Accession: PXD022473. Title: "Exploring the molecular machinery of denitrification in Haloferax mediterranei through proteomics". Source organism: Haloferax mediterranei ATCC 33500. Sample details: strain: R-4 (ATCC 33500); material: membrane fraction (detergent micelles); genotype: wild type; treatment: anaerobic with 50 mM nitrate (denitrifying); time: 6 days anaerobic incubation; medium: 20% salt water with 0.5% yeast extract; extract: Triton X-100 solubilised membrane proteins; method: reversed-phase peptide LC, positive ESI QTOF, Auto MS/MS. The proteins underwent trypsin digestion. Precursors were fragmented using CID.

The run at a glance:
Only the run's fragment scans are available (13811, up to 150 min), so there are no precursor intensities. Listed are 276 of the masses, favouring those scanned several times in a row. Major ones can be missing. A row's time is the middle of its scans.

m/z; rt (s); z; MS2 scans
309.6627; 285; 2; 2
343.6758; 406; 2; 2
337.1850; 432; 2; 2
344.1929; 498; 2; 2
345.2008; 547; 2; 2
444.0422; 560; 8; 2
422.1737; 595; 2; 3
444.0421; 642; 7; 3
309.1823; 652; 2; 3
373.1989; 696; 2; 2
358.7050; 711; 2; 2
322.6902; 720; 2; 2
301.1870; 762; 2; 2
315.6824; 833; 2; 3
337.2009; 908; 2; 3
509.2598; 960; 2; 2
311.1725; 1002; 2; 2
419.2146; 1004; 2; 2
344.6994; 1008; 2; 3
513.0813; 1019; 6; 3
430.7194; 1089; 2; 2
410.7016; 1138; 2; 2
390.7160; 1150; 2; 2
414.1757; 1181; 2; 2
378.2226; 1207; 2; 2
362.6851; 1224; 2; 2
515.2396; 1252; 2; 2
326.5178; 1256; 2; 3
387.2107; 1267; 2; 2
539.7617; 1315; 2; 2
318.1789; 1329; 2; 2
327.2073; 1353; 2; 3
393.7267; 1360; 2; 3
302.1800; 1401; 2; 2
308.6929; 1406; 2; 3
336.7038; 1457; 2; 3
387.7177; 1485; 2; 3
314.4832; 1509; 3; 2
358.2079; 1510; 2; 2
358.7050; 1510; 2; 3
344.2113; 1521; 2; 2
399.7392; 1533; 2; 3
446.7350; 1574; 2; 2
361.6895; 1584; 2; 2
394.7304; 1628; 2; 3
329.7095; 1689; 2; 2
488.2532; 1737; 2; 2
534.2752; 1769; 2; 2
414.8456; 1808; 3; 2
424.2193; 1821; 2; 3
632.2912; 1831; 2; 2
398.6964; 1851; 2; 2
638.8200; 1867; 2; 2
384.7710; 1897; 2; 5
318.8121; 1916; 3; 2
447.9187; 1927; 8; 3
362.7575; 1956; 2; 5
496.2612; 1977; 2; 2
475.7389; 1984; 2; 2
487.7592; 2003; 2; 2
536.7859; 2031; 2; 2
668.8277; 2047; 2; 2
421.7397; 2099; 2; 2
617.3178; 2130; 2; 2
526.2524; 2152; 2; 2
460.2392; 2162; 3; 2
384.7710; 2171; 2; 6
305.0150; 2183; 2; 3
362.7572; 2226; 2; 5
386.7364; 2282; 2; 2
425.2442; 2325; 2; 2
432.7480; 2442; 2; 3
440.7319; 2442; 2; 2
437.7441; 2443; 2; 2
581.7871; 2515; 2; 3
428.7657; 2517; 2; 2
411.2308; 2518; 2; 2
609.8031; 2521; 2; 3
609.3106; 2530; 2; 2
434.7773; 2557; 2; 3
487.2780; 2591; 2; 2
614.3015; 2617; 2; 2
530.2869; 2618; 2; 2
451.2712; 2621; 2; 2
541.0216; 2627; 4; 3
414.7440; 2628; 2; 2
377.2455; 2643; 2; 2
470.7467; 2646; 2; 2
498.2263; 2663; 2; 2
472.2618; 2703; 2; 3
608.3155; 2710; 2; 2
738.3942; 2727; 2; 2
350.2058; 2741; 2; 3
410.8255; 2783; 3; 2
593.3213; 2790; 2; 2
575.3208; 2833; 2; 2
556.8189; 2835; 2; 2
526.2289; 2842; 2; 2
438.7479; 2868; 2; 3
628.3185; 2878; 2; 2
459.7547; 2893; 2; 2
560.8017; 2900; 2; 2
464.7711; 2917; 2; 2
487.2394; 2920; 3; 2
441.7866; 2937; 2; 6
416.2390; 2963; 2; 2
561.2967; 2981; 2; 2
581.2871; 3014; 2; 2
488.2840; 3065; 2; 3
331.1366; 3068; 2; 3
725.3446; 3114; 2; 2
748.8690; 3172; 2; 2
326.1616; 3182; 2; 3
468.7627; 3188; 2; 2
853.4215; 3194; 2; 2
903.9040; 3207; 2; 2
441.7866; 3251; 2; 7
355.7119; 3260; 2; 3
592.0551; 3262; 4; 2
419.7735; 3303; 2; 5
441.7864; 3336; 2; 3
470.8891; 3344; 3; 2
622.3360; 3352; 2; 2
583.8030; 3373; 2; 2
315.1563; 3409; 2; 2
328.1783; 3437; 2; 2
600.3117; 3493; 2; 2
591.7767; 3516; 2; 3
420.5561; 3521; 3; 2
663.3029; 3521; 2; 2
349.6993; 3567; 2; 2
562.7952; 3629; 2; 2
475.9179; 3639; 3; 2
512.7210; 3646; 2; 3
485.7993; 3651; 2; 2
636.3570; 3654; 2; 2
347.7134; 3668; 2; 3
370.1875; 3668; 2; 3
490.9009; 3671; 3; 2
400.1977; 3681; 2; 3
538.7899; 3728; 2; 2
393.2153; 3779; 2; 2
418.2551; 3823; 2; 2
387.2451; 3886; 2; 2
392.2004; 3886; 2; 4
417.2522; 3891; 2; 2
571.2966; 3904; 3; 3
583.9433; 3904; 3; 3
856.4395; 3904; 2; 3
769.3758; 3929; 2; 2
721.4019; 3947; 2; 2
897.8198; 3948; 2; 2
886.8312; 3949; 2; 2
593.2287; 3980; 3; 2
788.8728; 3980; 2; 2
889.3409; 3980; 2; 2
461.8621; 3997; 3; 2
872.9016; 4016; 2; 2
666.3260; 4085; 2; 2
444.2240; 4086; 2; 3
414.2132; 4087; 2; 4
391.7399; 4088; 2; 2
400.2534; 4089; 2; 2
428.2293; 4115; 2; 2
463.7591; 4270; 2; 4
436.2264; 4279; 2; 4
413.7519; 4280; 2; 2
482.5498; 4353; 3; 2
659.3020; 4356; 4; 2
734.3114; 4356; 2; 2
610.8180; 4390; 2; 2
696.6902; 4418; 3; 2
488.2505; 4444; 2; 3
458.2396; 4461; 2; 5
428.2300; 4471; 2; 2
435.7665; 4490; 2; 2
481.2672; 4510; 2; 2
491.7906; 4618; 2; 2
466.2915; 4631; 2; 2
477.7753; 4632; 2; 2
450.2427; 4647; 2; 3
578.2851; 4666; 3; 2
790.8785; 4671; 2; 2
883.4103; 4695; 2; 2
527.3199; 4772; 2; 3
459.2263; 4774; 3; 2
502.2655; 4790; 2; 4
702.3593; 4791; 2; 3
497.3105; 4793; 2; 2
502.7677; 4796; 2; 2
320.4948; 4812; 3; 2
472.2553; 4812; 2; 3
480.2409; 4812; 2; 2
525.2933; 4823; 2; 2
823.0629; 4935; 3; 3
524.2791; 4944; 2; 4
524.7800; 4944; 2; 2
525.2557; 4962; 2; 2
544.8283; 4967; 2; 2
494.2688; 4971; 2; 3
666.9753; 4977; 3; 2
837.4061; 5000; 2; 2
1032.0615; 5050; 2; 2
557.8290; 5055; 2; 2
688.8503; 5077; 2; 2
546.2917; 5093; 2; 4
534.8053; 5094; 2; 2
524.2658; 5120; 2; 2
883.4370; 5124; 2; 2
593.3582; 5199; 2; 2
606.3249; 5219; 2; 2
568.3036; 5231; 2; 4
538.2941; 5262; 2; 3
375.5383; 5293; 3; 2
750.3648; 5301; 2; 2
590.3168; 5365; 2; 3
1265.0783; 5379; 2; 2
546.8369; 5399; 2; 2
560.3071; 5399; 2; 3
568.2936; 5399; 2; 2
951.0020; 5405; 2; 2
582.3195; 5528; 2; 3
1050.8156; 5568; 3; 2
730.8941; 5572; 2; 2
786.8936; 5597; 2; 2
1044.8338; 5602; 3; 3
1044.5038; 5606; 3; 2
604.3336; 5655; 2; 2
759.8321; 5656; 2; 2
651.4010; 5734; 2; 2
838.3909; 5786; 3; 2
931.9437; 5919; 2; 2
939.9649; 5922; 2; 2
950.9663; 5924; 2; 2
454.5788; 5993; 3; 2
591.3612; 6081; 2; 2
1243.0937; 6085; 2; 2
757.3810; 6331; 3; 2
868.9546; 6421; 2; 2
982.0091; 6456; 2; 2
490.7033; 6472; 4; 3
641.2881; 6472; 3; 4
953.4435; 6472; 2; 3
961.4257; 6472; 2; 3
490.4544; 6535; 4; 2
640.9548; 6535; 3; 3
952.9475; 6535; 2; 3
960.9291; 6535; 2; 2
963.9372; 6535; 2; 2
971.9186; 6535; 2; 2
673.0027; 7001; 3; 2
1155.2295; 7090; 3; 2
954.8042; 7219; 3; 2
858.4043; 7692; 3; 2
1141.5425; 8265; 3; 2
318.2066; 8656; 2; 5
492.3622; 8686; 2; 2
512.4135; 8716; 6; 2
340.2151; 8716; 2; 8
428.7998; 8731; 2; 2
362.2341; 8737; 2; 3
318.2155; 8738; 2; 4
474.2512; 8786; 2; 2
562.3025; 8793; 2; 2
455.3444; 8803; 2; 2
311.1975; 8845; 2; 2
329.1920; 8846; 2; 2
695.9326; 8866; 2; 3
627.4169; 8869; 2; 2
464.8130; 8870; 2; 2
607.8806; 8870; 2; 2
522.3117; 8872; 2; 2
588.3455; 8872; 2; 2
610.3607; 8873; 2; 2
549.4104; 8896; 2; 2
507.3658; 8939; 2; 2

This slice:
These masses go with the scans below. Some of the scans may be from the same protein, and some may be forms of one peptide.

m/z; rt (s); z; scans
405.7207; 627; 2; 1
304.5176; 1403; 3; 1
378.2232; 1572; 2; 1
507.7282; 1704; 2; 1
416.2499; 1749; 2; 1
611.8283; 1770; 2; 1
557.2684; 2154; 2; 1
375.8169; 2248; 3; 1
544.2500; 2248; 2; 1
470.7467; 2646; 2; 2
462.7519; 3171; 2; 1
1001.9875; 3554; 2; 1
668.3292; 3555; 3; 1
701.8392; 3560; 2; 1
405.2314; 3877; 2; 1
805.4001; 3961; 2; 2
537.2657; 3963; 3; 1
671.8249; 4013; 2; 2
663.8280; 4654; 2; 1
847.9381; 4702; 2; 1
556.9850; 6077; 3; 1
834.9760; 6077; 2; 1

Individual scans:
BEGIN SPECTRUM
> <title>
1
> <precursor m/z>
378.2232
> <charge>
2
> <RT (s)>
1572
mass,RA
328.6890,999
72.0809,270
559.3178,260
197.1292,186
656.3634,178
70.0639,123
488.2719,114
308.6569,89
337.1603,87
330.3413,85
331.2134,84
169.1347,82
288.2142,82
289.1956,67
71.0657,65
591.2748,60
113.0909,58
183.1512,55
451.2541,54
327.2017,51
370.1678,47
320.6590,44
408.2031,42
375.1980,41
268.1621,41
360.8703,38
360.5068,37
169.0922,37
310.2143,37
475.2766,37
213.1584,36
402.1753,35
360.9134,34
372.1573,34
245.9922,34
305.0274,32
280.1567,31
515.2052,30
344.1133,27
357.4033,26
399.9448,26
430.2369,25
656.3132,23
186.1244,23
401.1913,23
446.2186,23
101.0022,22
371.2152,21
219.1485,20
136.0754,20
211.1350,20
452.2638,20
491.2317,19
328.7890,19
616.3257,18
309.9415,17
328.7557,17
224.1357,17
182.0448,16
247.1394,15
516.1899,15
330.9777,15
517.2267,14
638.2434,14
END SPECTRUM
Peptide: no confident match

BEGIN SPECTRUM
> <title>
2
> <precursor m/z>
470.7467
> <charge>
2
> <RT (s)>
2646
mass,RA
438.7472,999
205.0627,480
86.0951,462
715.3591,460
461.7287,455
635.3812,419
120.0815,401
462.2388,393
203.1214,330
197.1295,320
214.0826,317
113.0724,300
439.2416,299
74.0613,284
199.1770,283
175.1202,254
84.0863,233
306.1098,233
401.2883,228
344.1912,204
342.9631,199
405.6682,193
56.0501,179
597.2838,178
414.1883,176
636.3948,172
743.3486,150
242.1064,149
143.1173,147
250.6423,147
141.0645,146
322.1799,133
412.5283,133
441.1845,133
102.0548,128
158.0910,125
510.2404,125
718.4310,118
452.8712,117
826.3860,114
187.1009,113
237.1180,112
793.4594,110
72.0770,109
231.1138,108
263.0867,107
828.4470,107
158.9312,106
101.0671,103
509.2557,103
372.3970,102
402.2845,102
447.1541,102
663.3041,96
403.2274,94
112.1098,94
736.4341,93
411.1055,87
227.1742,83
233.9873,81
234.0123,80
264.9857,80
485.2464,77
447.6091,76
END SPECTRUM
Peptide: M[Oxidation]GTYALLR (99%)
Interpreted peaks: y1 +R at 175.12; y3 +LL at 401.29; y5 +YA at 635.38; y6 +T at 736.43; y7 +G at 793.46; b2 +M[Oxidation]G at 205.06; b3 +T at 306.11; y1-NH3 at 158.09; y6-H2O at 718.43; b2-CH4SO at 141.06; precursor-CH4SO++ at 438.75; precursor-NH3++ at 462.24; Imm-T at 74.06; Imm-L/I at 86.10

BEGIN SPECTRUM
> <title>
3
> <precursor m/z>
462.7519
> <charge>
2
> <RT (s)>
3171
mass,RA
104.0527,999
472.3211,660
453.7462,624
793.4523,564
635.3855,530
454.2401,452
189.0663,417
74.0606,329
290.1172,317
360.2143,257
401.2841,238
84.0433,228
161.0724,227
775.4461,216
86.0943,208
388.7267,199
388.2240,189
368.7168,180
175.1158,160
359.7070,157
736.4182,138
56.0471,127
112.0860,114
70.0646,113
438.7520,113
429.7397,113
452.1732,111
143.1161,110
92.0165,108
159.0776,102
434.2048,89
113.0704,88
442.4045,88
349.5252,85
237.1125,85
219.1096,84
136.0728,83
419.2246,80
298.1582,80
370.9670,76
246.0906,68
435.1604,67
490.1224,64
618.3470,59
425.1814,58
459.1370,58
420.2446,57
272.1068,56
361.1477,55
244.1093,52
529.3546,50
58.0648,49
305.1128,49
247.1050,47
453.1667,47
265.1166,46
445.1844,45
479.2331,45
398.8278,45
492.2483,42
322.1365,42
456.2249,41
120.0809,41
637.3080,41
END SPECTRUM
Against scan 2, the neutral mass is about 15.99 Da lighter. Recurring here: scan 2's y1, y3, y5, y6 and y7. Shifted by that mass: scan 2's b3 to 290.12.
Peptide: MGTYALLR (99%)
Interpreted peaks: y1 +R at 175.12; y3 +LL at 401.28; y4 +A at 472.32; y5 +Y at 635.39; y6 +T at 736.42; y6++ at 368.72; y7 +G at 793.45; b2 +MG at 189.07; b3 +T at 290.12; b6 +YAL at 637.31; y5-NH3 at 618.35; y6-H2O++ at 359.71; y6-NH3++ at 360.21; y7-H2O at 775.45; y7-H2O++ at 388.22; b3-H2O at 272.11; b4-H2O at 435.16; a2 at 161.07; precursor-H2O++ at 453.75; precursor-NH3++ at 454.24; int(TY-H2O) at 247.11; int(TY) at 265.12; int(GTY) at 322.14; Imm-T at 74.06; Imm-L/I at 86.09; Imm-M at 104.05; Imm-R-NH3 at 112.09; Imm-Y at 136.07

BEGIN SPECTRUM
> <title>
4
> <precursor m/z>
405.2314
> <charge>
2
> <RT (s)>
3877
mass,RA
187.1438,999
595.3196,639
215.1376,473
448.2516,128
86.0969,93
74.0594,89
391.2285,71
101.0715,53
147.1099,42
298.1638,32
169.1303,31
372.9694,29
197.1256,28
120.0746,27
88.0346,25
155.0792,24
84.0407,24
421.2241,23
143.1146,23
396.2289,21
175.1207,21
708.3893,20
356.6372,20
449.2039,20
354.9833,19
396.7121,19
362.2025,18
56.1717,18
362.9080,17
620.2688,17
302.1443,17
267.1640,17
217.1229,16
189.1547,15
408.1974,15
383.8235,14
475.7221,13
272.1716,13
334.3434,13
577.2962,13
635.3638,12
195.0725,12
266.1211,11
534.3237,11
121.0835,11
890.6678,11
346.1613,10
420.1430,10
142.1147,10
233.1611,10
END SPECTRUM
Peptide: TLFGPFK (90%)
Interpreted peaks: y1 +K at 147.11; y3 +PF at 391.23; y4 +G at 448.25; y5 +F at 595.32; y5++ at 298.16; y6 +L at 708.39; b2 +TL at 215.14; b3 +F at 362.20; b2-H2O at 197.13; a1 at 74.06; a2 at 187.14; precursor-H2O++ at 396.23; precursor-NH3++ at 396.71; int(GP) at 155.08; Imm-L/I at 86.10

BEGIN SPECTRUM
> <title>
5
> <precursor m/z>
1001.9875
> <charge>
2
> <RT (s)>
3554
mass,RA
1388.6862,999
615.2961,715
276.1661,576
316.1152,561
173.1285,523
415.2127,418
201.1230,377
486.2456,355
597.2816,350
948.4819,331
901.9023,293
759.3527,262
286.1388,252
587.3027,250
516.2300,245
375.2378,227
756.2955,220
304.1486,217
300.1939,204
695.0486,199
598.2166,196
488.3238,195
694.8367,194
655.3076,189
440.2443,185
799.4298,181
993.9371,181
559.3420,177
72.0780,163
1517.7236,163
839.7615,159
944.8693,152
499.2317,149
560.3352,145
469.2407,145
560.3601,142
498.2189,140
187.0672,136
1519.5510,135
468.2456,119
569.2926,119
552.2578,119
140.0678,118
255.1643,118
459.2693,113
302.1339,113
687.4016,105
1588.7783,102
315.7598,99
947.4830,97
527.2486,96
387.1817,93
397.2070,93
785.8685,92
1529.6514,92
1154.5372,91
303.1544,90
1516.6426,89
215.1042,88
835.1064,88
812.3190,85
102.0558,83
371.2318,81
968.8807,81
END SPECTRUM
Peptide: TVVDAEPDEVC[Carbamidomethyl]TQALVTR (99%)
Interpreted peaks: y2 +TR at 276.17; y3 +V at 375.24; y4 +L at 488.32; y6 +QA at 687.40; y8 +C[Carbamidomethyl]T at 948.48; y12 at 1388.69; y12++ at 694.84; y13 +E at 1517.72; y13++ at 759.35; y14 +A at 1588.78; b2 +TV at 201.12; b3 +V at 300.19; b4 +D at 415.21; b6 +AE at 615.30; y14-H2O++ at 785.87; b4-H2O at 397.21; b5-H2O at 468.25; b6-H2O at 597.28; a2 at 173.13; a6 at 587.30; int(VD) at 215.10; int(VDA) at 286.14; int(DAE) at 316.12; Imm-V at 72.08; Imm-E at 102.06

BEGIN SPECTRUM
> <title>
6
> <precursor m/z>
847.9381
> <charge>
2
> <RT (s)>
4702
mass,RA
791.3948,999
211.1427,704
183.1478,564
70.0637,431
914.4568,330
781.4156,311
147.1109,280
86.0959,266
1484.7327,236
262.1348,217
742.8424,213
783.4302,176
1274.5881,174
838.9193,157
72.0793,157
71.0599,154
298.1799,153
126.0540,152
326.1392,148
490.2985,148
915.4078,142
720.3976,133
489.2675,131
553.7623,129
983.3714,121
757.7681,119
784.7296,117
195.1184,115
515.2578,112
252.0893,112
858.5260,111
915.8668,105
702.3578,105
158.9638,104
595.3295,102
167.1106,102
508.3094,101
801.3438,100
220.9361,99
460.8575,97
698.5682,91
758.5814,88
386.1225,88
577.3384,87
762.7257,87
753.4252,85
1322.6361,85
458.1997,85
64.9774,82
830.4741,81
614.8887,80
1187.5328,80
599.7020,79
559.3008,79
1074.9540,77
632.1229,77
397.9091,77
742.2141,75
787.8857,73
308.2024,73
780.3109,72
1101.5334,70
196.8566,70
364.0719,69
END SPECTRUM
Peptide: LPPISSWPDNVNLDK (99%)
Interpreted peaks: y1 +K at 147.11; y2 +D at 262.13; y4 +NL at 489.27; y8 at 914.46; y11 +SSW at 1274.59; y13 +PI at 1484.73; y14++ +P at 791.39; b2 +LP at 211.14; b3 +P at 308.20; b5 +IS at 508.31; b6 +S at 595.33; b7 +W at 781.42; b5-H2O at 490.30; b6-H2O at 577.34; a2 at 183.15; a7 at 753.43; precursor-H2O++ at 838.92; int(SSWP) at 458.20; Imm-P at 70.06; Imm-V at 72.08; Imm-L/I at 86.10

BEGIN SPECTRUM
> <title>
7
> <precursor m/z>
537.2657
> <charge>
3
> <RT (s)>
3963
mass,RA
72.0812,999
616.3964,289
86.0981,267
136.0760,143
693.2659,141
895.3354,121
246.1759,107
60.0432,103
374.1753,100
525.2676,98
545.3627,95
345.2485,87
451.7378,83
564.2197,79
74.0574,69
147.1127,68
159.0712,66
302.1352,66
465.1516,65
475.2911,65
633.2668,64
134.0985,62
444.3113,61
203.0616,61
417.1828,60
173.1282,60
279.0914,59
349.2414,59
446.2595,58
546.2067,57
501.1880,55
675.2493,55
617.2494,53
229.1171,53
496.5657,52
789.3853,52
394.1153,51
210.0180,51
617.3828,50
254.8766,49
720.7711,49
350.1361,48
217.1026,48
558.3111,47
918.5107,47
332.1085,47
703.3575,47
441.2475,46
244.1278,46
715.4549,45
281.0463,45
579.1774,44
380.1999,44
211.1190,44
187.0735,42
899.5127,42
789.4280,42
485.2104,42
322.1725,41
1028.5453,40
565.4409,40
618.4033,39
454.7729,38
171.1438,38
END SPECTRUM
Peptide: ADYDVESDVATVVVK (90%)
Interpreted peaks: y1 +K at 147.11; y3 +VV at 345.25; y3++ at 173.13; y4 +V at 444.31; y5 +T at 545.36; y6 +A at 616.40; b2 +AD at 187.07; b3 +Y at 350.14; b5 +DV at 564.22; b6 +E at 693.27; b8 +SD at 895.34; y9-H2O at 899.51; y10-H2O at 1028.55; y13-H2O++ at 703.36; b6-H2O at 675.25; int(VE) at 229.12; int(SDV) at 302.14; int(ESD) at 332.11; Imm-S at 60.04; Imm-V at 72.08; Imm-Y at 136.08

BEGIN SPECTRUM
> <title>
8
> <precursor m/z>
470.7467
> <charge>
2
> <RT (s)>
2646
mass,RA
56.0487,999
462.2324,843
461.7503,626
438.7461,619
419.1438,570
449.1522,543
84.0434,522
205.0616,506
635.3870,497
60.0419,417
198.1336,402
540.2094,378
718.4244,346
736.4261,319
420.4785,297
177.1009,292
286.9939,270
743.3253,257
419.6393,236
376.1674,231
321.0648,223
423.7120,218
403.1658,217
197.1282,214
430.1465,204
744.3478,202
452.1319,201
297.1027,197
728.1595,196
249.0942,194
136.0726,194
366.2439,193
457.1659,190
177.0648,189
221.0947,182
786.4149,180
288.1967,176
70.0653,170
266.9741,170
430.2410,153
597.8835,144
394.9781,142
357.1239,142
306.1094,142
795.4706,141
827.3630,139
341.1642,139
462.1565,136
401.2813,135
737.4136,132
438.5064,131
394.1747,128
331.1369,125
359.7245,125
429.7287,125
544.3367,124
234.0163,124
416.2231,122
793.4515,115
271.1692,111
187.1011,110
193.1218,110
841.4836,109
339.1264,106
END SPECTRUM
The same precursor as scan 2 and at about the same time. The peaks in common include scan 2's b2, b3, y3, y5, y6 and y7.
Peptide: M[Oxidation]GTYALLR (95%)
Interpreted peaks: y2 +LR at 288.20; y3 +L at 401.28; y5 +YA at 635.39; y6 +T at 736.43; y7 +G at 793.45; b2 +M[Oxidation]G at 205.06; b3 +T at 306.11; b5 +YA at 540.21; y2-NH3 at 271.17; y6-H2O at 718.42; a2 at 177.06; precursor-CH4SO++ at 438.75; precursor-H2O++ at 461.75; precursor-NH3++ at 462.23; Imm-Y at 136.07

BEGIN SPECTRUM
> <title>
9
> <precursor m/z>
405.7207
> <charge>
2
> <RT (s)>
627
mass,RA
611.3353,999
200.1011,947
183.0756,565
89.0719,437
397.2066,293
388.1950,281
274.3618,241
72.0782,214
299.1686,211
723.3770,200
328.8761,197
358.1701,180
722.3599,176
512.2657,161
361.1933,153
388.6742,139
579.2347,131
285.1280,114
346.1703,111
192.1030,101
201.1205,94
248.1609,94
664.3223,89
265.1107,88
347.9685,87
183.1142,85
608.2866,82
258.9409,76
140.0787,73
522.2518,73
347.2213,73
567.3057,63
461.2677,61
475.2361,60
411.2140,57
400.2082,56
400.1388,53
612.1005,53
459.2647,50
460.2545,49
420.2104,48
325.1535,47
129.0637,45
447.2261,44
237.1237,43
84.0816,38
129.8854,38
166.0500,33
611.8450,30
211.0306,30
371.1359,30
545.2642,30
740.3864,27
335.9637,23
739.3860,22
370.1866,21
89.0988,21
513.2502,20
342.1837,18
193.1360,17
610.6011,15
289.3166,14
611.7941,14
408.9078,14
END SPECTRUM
Peptide: AQVTYTK (95%)
Interpreted peaks: y2 +TK at 248.16; y3 +Y at 411.21; y4 +T at 512.27; y5 +V at 611.34; y6 +Q at 739.39; b2 +AQ at 200.10; b3 +V at 299.17; b6 +TYT at 664.32; y6-NH3 at 722.36; y6-H2O++ at 361.19; b2-NH3 at 183.08; b5-H2O at 545.26; precursor-NH3++ at 397.21; int(VT) at 201.12; Imm-V at 72.08

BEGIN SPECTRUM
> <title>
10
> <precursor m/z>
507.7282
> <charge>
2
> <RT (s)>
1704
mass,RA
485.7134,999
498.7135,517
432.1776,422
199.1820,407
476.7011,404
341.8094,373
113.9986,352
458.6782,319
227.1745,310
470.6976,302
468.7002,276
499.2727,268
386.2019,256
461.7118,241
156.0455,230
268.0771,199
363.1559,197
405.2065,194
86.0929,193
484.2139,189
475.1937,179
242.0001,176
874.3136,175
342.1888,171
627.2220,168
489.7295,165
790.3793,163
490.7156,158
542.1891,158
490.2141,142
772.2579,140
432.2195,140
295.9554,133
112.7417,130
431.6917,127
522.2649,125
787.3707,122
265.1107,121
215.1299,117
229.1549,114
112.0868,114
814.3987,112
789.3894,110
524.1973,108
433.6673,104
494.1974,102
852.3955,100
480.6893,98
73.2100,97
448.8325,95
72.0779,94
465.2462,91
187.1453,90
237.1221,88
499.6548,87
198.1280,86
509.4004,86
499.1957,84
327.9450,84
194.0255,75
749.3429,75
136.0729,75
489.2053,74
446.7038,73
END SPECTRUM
Peptide: no peptide assigned

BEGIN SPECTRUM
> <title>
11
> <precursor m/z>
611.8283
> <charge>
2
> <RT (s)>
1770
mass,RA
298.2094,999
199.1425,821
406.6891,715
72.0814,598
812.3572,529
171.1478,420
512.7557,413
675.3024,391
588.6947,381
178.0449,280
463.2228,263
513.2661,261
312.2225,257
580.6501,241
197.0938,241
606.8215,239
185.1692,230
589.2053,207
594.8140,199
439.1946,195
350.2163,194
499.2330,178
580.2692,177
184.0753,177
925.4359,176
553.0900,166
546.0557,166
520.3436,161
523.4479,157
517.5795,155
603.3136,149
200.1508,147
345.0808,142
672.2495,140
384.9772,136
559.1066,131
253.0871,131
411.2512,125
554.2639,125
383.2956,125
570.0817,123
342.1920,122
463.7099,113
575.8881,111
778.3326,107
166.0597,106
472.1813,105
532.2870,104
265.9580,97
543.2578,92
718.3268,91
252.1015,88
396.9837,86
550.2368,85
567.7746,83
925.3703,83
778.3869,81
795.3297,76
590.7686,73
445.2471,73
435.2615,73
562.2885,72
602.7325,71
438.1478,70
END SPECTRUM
Peptide: VVVIHDDVNGR (99%)
Interpreted peaks: y4 at 445.25; y6 +DD at 675.30; y7 +H at 812.36; y8 +I at 925.44; y8++ at 463.22; y9++ +V at 512.76; y10++ +V at 562.29; b2 +VV at 199.14; b3 +V at 298.21; y7-NH3 at 795.33; a2 at 171.15; precursor-NH3++ at 603.31; int(VVI) at 312.22; int(VIH) at 350.22; Imm-V at 72.08

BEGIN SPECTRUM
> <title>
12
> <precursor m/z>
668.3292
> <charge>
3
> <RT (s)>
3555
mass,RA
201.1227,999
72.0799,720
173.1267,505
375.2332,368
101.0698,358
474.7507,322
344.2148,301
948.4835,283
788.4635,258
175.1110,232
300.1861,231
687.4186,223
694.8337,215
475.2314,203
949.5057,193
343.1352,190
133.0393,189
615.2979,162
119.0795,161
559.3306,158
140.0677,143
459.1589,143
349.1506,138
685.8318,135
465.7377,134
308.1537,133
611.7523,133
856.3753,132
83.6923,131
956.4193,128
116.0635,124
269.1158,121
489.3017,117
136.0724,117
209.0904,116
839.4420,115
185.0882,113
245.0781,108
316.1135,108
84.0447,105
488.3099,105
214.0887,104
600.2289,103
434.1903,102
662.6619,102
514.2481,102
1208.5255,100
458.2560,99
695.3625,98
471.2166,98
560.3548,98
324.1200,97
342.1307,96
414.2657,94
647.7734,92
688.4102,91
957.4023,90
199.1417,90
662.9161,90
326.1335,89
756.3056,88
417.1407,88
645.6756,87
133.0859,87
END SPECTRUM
Same neutral mass as scan 5, at another charge and at about the same time. Shared peaks include that scan's b2, b3, b6, y3, y8 and y12++.
Peptide: TVVDAEPDEVC[Carbamidomethyl]TQALVTR (99%)
Interpreted peaks: y3 +VTR at 375.23; y4 +L at 488.31; y6 +QA at 687.42; y6++ at 344.21; y7 +T at 788.46; y8 +C[Carbamidomethyl] at 948.48; y8++ at 474.75; y12++ at 694.83; b2 +TV at 201.12; b3 +V at 300.19; b6 +DAE at 615.30; b9 +PDE at 956.42; y8-H2O++ at 465.74; y12-H2O++ at 685.83; a2 at 173.13; precursor-NH3+++ at 662.66; int(VV) at 199.14; int(DE) at 245.08; int(DAE) at 316.11; int(EPD-H2O) at 324.12; int(EPD) at 342.13; Imm-V at 72.08; Imm-E-H2O at 84.04; Imm-Q at 101.07

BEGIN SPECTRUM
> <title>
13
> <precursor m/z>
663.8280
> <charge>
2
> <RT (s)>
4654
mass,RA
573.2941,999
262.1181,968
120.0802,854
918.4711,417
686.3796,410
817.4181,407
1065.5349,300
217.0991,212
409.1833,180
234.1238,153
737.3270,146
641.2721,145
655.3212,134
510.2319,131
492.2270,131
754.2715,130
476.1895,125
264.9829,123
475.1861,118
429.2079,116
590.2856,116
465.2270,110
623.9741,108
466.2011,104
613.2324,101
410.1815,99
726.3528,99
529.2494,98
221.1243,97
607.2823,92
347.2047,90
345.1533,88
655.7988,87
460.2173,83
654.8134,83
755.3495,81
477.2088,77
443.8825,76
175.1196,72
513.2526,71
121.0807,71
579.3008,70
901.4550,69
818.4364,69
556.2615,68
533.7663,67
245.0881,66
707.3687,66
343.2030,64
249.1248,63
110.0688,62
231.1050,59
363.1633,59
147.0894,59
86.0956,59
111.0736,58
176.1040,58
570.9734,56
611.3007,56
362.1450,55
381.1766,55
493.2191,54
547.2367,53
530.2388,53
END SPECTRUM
Peptide: FNFTMLPETAR (99%)
Interpreted peaks: y1 +R at 175.12; y3 +TA at 347.20; y5 +PE at 573.29; y6 +L at 686.38; y7 +M at 817.42; y8 +T at 918.47; y9 +F at 1065.53; y10++ +N at 590.29; b2 +FN at 262.12; b3 +F at 409.18; b4 +T at 510.23; b5 +M at 641.27; y5-NH3 at 556.26; y8-NH3 at 901.46; b2-NH3 at 245.09; b4-H2O at 492.23; b6-NH3 at 737.33; a2 at 234.12; precursor-H2O++ at 654.81; precursor-NH3++ at 655.32; int(NFT-H2O) at 345.15; int(NFT) at 363.16; Imm-L/I at 86.10; Imm-F at 120.08

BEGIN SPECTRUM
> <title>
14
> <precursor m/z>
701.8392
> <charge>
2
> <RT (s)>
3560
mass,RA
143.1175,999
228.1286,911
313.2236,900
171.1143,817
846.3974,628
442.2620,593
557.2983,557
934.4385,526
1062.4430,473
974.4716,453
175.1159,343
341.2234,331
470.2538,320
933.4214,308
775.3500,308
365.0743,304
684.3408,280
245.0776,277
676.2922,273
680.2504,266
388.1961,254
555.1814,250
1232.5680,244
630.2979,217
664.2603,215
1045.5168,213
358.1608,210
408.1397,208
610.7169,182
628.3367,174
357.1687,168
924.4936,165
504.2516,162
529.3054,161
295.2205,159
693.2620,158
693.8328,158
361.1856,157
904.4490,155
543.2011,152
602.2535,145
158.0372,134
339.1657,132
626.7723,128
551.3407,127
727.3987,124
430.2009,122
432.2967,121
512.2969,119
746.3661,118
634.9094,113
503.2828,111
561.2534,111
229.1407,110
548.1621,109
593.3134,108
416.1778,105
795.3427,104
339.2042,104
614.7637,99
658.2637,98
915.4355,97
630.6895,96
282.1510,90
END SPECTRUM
Peptide: GLGLESAVDEAADR (99%)
Interpreted peaks: y1 +R at 175.12; y3 +AD at 361.19; y5 +EA at 561.25; y6 +D at 676.29; y7 +V at 775.35; y8 +A at 846.40; y9 +S at 933.42; y12 +GLE at 1232.57; b2 +GL at 171.11; b4 +GL at 341.22; b5 +E at 470.25; b6 +S at 557.30; b7 +A at 628.34; b8 +V at 727.40; a2 at 143.12; a4 at 313.22

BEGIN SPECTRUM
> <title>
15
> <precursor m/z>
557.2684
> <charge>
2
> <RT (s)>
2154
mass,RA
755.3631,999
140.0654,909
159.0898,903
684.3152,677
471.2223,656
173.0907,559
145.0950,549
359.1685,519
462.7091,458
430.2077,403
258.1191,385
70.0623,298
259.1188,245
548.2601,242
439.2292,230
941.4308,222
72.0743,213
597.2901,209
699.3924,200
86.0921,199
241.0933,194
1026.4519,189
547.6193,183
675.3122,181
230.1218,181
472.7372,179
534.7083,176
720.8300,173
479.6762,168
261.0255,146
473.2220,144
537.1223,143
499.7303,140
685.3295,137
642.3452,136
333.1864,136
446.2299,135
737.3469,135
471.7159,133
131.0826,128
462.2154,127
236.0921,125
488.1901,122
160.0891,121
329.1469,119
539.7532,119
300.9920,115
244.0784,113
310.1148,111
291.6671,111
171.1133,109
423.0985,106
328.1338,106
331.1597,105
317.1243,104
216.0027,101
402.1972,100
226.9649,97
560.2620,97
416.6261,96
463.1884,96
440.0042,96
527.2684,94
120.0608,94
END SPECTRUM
Peptide: TAWASASTYR (98%)
Interpreted peaks: y3 +TYR at 439.23; y5 +AS at 597.29; y6 +S at 684.32; y7 +A at 755.36; y8 +W at 941.43; y8++ at 471.22; b2 +TA at 173.09; b3 +W at 359.17; b4 +A at 430.21; b7 +SAS at 675.31; y7-H2O at 737.35; y8-H2O++ at 462.22; y8-NH3++ at 462.71; a2 at 145.10; precursor-H2O++ at 548.26; int(AW) at 258.12; Imm-W at 159.09

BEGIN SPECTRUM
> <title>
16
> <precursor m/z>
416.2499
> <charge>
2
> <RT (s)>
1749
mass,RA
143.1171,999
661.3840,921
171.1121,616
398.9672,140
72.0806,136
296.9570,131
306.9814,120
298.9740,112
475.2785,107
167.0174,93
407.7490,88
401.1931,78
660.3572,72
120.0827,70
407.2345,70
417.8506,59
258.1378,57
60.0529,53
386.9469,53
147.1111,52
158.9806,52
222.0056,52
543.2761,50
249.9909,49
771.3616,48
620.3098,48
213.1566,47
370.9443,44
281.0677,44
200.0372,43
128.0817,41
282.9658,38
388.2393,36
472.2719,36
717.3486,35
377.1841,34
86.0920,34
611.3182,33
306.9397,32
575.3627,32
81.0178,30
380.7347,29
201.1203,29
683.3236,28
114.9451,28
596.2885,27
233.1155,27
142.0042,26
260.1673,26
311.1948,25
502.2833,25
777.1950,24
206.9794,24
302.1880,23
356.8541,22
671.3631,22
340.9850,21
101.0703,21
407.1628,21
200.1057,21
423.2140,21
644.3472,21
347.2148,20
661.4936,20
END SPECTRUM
Peptide: unidentified

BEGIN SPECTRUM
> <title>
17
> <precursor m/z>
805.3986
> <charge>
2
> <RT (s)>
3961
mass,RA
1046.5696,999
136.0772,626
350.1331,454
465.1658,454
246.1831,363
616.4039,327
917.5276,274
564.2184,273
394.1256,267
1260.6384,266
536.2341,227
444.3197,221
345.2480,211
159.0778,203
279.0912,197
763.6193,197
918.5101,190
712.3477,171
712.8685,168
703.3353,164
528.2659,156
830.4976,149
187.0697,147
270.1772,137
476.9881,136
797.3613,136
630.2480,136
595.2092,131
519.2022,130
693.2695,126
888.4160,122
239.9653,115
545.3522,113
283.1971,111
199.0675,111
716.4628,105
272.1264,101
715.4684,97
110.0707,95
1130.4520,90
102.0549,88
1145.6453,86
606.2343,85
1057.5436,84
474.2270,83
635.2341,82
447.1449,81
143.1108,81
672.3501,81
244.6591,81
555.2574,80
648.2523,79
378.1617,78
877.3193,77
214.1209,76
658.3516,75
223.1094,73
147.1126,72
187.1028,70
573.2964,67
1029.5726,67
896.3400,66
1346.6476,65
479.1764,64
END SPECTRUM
The same neutral mass as scan 7, at another charge and at about the same time. Shared peaks include that scan's b2, b3, b6, y1, y3, y4 and y6.
Peptide: ADYDVESDVATVVVK (99%)
Interpreted peaks: y1 +K at 147.11; y2 +V at 246.18; y3 +V at 345.25; y4 +V at 444.32; y6 +AT at 616.40; y7 +V at 715.47; y8 +D at 830.50; y9 +S at 917.53; y10 +E at 1046.57; y11 +V at 1145.65; b2 +AD at 187.07; b3 +Y at 350.13; b4 +D at 465.17; b6 +VE at 693.27; b4-H2O at 447.14; b8-H2O at 877.32; a2 at 159.08; int(DYD) at 394.13; Imm-E at 102.05; Imm-Y at 136.08

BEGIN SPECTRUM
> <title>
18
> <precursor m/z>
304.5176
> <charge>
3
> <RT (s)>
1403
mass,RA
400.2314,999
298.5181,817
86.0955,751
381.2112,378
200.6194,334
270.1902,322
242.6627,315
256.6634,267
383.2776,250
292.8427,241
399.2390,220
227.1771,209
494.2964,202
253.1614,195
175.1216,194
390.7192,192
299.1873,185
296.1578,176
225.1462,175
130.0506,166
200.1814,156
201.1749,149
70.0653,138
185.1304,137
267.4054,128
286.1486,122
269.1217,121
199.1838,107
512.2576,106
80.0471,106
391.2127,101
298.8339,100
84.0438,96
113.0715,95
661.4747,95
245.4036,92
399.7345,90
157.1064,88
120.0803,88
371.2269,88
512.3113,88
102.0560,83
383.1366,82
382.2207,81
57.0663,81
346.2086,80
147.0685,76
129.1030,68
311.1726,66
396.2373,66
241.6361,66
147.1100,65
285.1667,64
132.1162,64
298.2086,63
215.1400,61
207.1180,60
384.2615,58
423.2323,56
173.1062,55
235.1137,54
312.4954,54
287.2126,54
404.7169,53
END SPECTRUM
Peptide: IRLEPQR (95%)
Interpreted peaks: y1 +R at 175.12; y3 +PQ at 400.23; y3++ at 200.62; y6++ +RLE at 399.73; b2 +IR at 270.19; b3 +L at 383.28; b4++ +E at 256.66; y2-H2O at 285.17; y2-NH3 at 286.15; y3-H2O at 382.22; precursor-H2O+++ at 298.52; int(RLE) at 399.24; Imm-P at 70.07; Imm-E-H2O at 84.04; Imm-L/I at 86.10; Imm-E at 102.06

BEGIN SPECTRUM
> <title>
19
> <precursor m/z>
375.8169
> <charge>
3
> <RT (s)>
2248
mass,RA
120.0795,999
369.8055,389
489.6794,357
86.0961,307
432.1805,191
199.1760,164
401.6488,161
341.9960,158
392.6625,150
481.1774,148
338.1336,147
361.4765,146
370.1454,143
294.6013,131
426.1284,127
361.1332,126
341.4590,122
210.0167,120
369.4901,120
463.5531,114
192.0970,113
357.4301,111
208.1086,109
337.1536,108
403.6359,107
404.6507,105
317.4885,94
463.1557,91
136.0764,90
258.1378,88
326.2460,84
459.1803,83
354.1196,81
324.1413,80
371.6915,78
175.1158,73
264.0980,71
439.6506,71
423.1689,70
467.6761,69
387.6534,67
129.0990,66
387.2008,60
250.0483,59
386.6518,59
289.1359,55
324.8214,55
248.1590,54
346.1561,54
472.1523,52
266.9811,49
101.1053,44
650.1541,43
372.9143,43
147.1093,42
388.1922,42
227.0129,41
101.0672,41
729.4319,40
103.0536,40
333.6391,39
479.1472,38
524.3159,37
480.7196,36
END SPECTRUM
Peptide: unidentified

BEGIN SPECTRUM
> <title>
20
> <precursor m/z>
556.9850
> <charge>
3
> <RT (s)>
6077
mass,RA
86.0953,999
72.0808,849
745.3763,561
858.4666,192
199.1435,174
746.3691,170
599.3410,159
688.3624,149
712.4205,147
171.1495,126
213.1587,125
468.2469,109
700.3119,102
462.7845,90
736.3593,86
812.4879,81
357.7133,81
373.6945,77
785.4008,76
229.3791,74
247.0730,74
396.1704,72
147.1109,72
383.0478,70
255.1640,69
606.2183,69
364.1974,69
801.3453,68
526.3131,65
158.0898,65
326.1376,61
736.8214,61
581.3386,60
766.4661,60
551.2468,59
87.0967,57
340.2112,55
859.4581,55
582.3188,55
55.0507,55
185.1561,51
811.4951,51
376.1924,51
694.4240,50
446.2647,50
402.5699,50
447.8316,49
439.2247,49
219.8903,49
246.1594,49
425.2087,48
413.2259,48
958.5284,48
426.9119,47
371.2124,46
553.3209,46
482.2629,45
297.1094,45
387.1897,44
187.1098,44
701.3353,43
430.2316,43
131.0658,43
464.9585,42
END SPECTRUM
Peptide: VSLADLIVLGGNAAVEK (99%)
Interpreted peaks: y1 +K at 147.11; y4 +AVE at 446.26; y7 +GNA at 688.36; y8 +G at 745.38; y9 +L at 858.47; b2 +VS at 187.11; b6 at 599.34; b7 +I at 712.42; b8 +V at 811.50; y8-H2O++ at 364.20; b5-H2O at 468.25; b6-H2O at 581.34; b7-H2O at 694.42; int(IV) at 213.16; int(SLAD) at 387.19; Imm-V at 72.08; Imm-L/I at 86.10

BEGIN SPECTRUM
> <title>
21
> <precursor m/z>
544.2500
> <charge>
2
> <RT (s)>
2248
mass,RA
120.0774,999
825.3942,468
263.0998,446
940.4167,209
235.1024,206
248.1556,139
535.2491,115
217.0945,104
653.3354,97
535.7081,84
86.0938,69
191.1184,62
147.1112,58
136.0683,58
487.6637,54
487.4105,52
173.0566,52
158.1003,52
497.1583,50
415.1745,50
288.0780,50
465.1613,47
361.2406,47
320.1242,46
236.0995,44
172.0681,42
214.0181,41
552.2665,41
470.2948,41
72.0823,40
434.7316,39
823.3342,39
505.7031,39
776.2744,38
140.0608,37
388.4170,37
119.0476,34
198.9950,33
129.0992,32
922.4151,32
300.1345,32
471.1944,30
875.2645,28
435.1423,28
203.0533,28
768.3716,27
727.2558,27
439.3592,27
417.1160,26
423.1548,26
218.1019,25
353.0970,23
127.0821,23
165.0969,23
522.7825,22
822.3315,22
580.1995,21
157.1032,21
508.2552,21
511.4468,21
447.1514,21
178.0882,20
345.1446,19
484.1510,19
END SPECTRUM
Peptide: FDGDYEITK (99%)
Interpreted peaks: y1 +K at 147.11; y2 +T at 248.16; y3 +I at 361.24; y5 +YE at 653.34; y6 +D at 768.37; y7 +G at 825.39; y8 +D at 940.42; b2 +FD at 263.10; b3 +G at 320.12; b4 +D at 435.14; b6 +YE at 727.26; y8-H2O at 922.42; b5-H2O at 580.20; b7-H2O at 822.33; a2 at 235.10; int(DGD) at 288.08; Imm-L/I at 86.09; Imm-F at 120.08

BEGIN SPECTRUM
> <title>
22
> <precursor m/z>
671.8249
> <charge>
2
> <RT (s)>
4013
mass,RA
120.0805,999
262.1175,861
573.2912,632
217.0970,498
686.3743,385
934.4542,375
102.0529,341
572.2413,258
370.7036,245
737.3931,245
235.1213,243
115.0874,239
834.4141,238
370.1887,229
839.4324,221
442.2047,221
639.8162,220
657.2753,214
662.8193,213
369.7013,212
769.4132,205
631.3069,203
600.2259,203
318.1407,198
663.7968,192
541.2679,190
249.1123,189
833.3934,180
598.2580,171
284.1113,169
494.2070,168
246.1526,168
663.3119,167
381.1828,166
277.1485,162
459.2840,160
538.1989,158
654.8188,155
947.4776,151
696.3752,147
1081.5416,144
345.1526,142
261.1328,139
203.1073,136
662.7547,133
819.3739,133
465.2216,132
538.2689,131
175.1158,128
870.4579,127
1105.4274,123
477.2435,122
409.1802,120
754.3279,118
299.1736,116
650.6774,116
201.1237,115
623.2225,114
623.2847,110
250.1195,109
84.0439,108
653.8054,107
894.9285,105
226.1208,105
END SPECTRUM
Compared with scan 13, the neutral mass is about 15.99 Da heavier. The peaks in common include that scan's b2, b3, y1, y5 and y6. Shifted by that mass: scan 13's b5 to 657.28, y7 to 833.39, y8 to 934.45, y9 to 1081.54.
Peptide: FNFTM[Oxidation]LPETAR (99%)
Interpreted peaks: y1 +R at 175.12; y2 +A at 246.15; y5 +PET at 573.29; y6 +L at 686.37; y7 +M[Oxidation] at 833.39; y8 +T at 934.45; y9 +F at 1081.54; y9++ at 541.27; b2 +FN at 262.12; b3 +F at 409.18; b5 +TM[Oxidation] at 657.28; y7-CH4SO at 769.41; y8-CH4SO at 870.46; a3 at 381.18; precursor-CH4SO++ at 639.82; precursor-H2O++ at 662.82; precursor-NH3++ at 663.31; Imm-E-H2O at 84.04; Imm-E at 102.05; Imm-F at 120.08

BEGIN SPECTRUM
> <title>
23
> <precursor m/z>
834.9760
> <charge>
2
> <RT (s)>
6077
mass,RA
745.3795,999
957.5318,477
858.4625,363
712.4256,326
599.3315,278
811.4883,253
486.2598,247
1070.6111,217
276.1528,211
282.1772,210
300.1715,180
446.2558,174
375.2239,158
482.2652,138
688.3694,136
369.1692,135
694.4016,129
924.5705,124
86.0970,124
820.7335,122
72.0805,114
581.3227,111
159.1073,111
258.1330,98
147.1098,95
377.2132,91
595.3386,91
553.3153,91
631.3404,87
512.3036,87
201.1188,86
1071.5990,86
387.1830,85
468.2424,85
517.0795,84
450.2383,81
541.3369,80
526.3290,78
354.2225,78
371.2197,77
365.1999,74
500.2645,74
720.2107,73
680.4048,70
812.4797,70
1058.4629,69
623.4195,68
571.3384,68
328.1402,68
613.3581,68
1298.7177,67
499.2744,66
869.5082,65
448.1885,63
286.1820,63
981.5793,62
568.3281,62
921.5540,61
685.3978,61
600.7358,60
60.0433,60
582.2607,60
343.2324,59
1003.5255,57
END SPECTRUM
The same neutral mass as scan 20, at another charge and at about the same time. Shared peaks include that scan's b6, b7, b8, y1, y4, y7, y8 and y9.
Peptide: VSLADLIVLGGNAAVEK (99%)
Interpreted peaks: y1 +K at 147.11; y2 +E at 276.15; y3 +V at 375.22; y4 +A at 446.26; y6 +NA at 631.34; y7 +G at 688.37; y8 +G at 745.38; y9 +L at 858.46; y10 +V at 957.53; y11 +I at 1070.61; y13 +DL at 1298.72; y14++ +A at 685.40; b4 at 371.22; b5 +D at 486.26; b6 +L at 599.33; b7 +I at 712.43; b8 +V at 811.49; b9 +L at 924.57; b10 +G at 981.58; y5-NH3 at 500.26; b3-H2O at 282.18; b5-H2O at 468.24; b6-H2O at 581.32; b7-H2O at 694.40; a4 at 343.23; a6 at 571.34; int(SLAD) at 387.18; Imm-S at 60.04; Imm-V at 72.08; Imm-L/I at 86.10

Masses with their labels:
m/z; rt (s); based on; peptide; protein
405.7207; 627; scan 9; AQVTYTK; Lipoprotein (I3R1W2)
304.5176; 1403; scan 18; IRLEPQR; perA
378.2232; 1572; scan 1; not assigned; -
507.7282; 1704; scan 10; not assigned; -
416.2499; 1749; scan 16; not assigned; -
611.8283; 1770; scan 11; VVVIHDDVNGR; Lipoprotein (I3R1W2)
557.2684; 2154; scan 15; TAWASASTYR; perA
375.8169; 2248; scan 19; not assigned; -
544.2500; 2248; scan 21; FDGDYEITK; nuoM
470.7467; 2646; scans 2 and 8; M[Oxidation]GTYALLR; nuoM
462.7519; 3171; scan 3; MGTYALLR; nuoM
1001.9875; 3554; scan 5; TVVDAEPDEVC[Carbamidomethyl]TQALVTR; Lipoprotein (I3R1W2)
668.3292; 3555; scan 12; TVVDAEPDEVC[Carbamidomethyl]TQALVTR; Lipoprotein (I3R1W2)
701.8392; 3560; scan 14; GLGLESAVDEAADR; DUF373 family protein (I3R1B7)
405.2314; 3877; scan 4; TLFGPFK; nuoM
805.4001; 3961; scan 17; ADYDVESDVATVVVK; Lipoprotein (I3R1W2)
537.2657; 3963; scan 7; ADYDVESDVATVVVK; Lipoprotein (I3R1W2)
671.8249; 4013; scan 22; FNFTM[Oxidation]LPETAR; nuoM
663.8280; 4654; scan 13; FNFTMLPETAR; nuoM
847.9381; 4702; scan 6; LPPISSWPDNVNLDK; perA
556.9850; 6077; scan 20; VSLADLIVLGGNAAVEK; perA
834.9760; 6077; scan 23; VSLADLIVLGGNAAVEK; perA

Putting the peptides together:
- Scans 2, 3, 4, 8, 13, 21 and 22: 4 peptides of NADH dehydrogenase, subunit M (Ubiquinone) (nuoM, I3R393). These scans cover residues 268-286 and 450-465 of its 509 residues.
- Scans 5, 7, 9, 11, 12 and 17: 4 peptides of Lipoprotein (HFX_0491, I3R1W2). These scans cover residues 67-73, 96-128 and 144-154 of its 164 residues.
- Scans 6, 15, 18, 20 and 23: 4 peptides of Catalase-peroxidase (perA, I3R5Q4). These scans cover residues 99-113, 449-458, 471-477 and 511-527 of its 714 residues.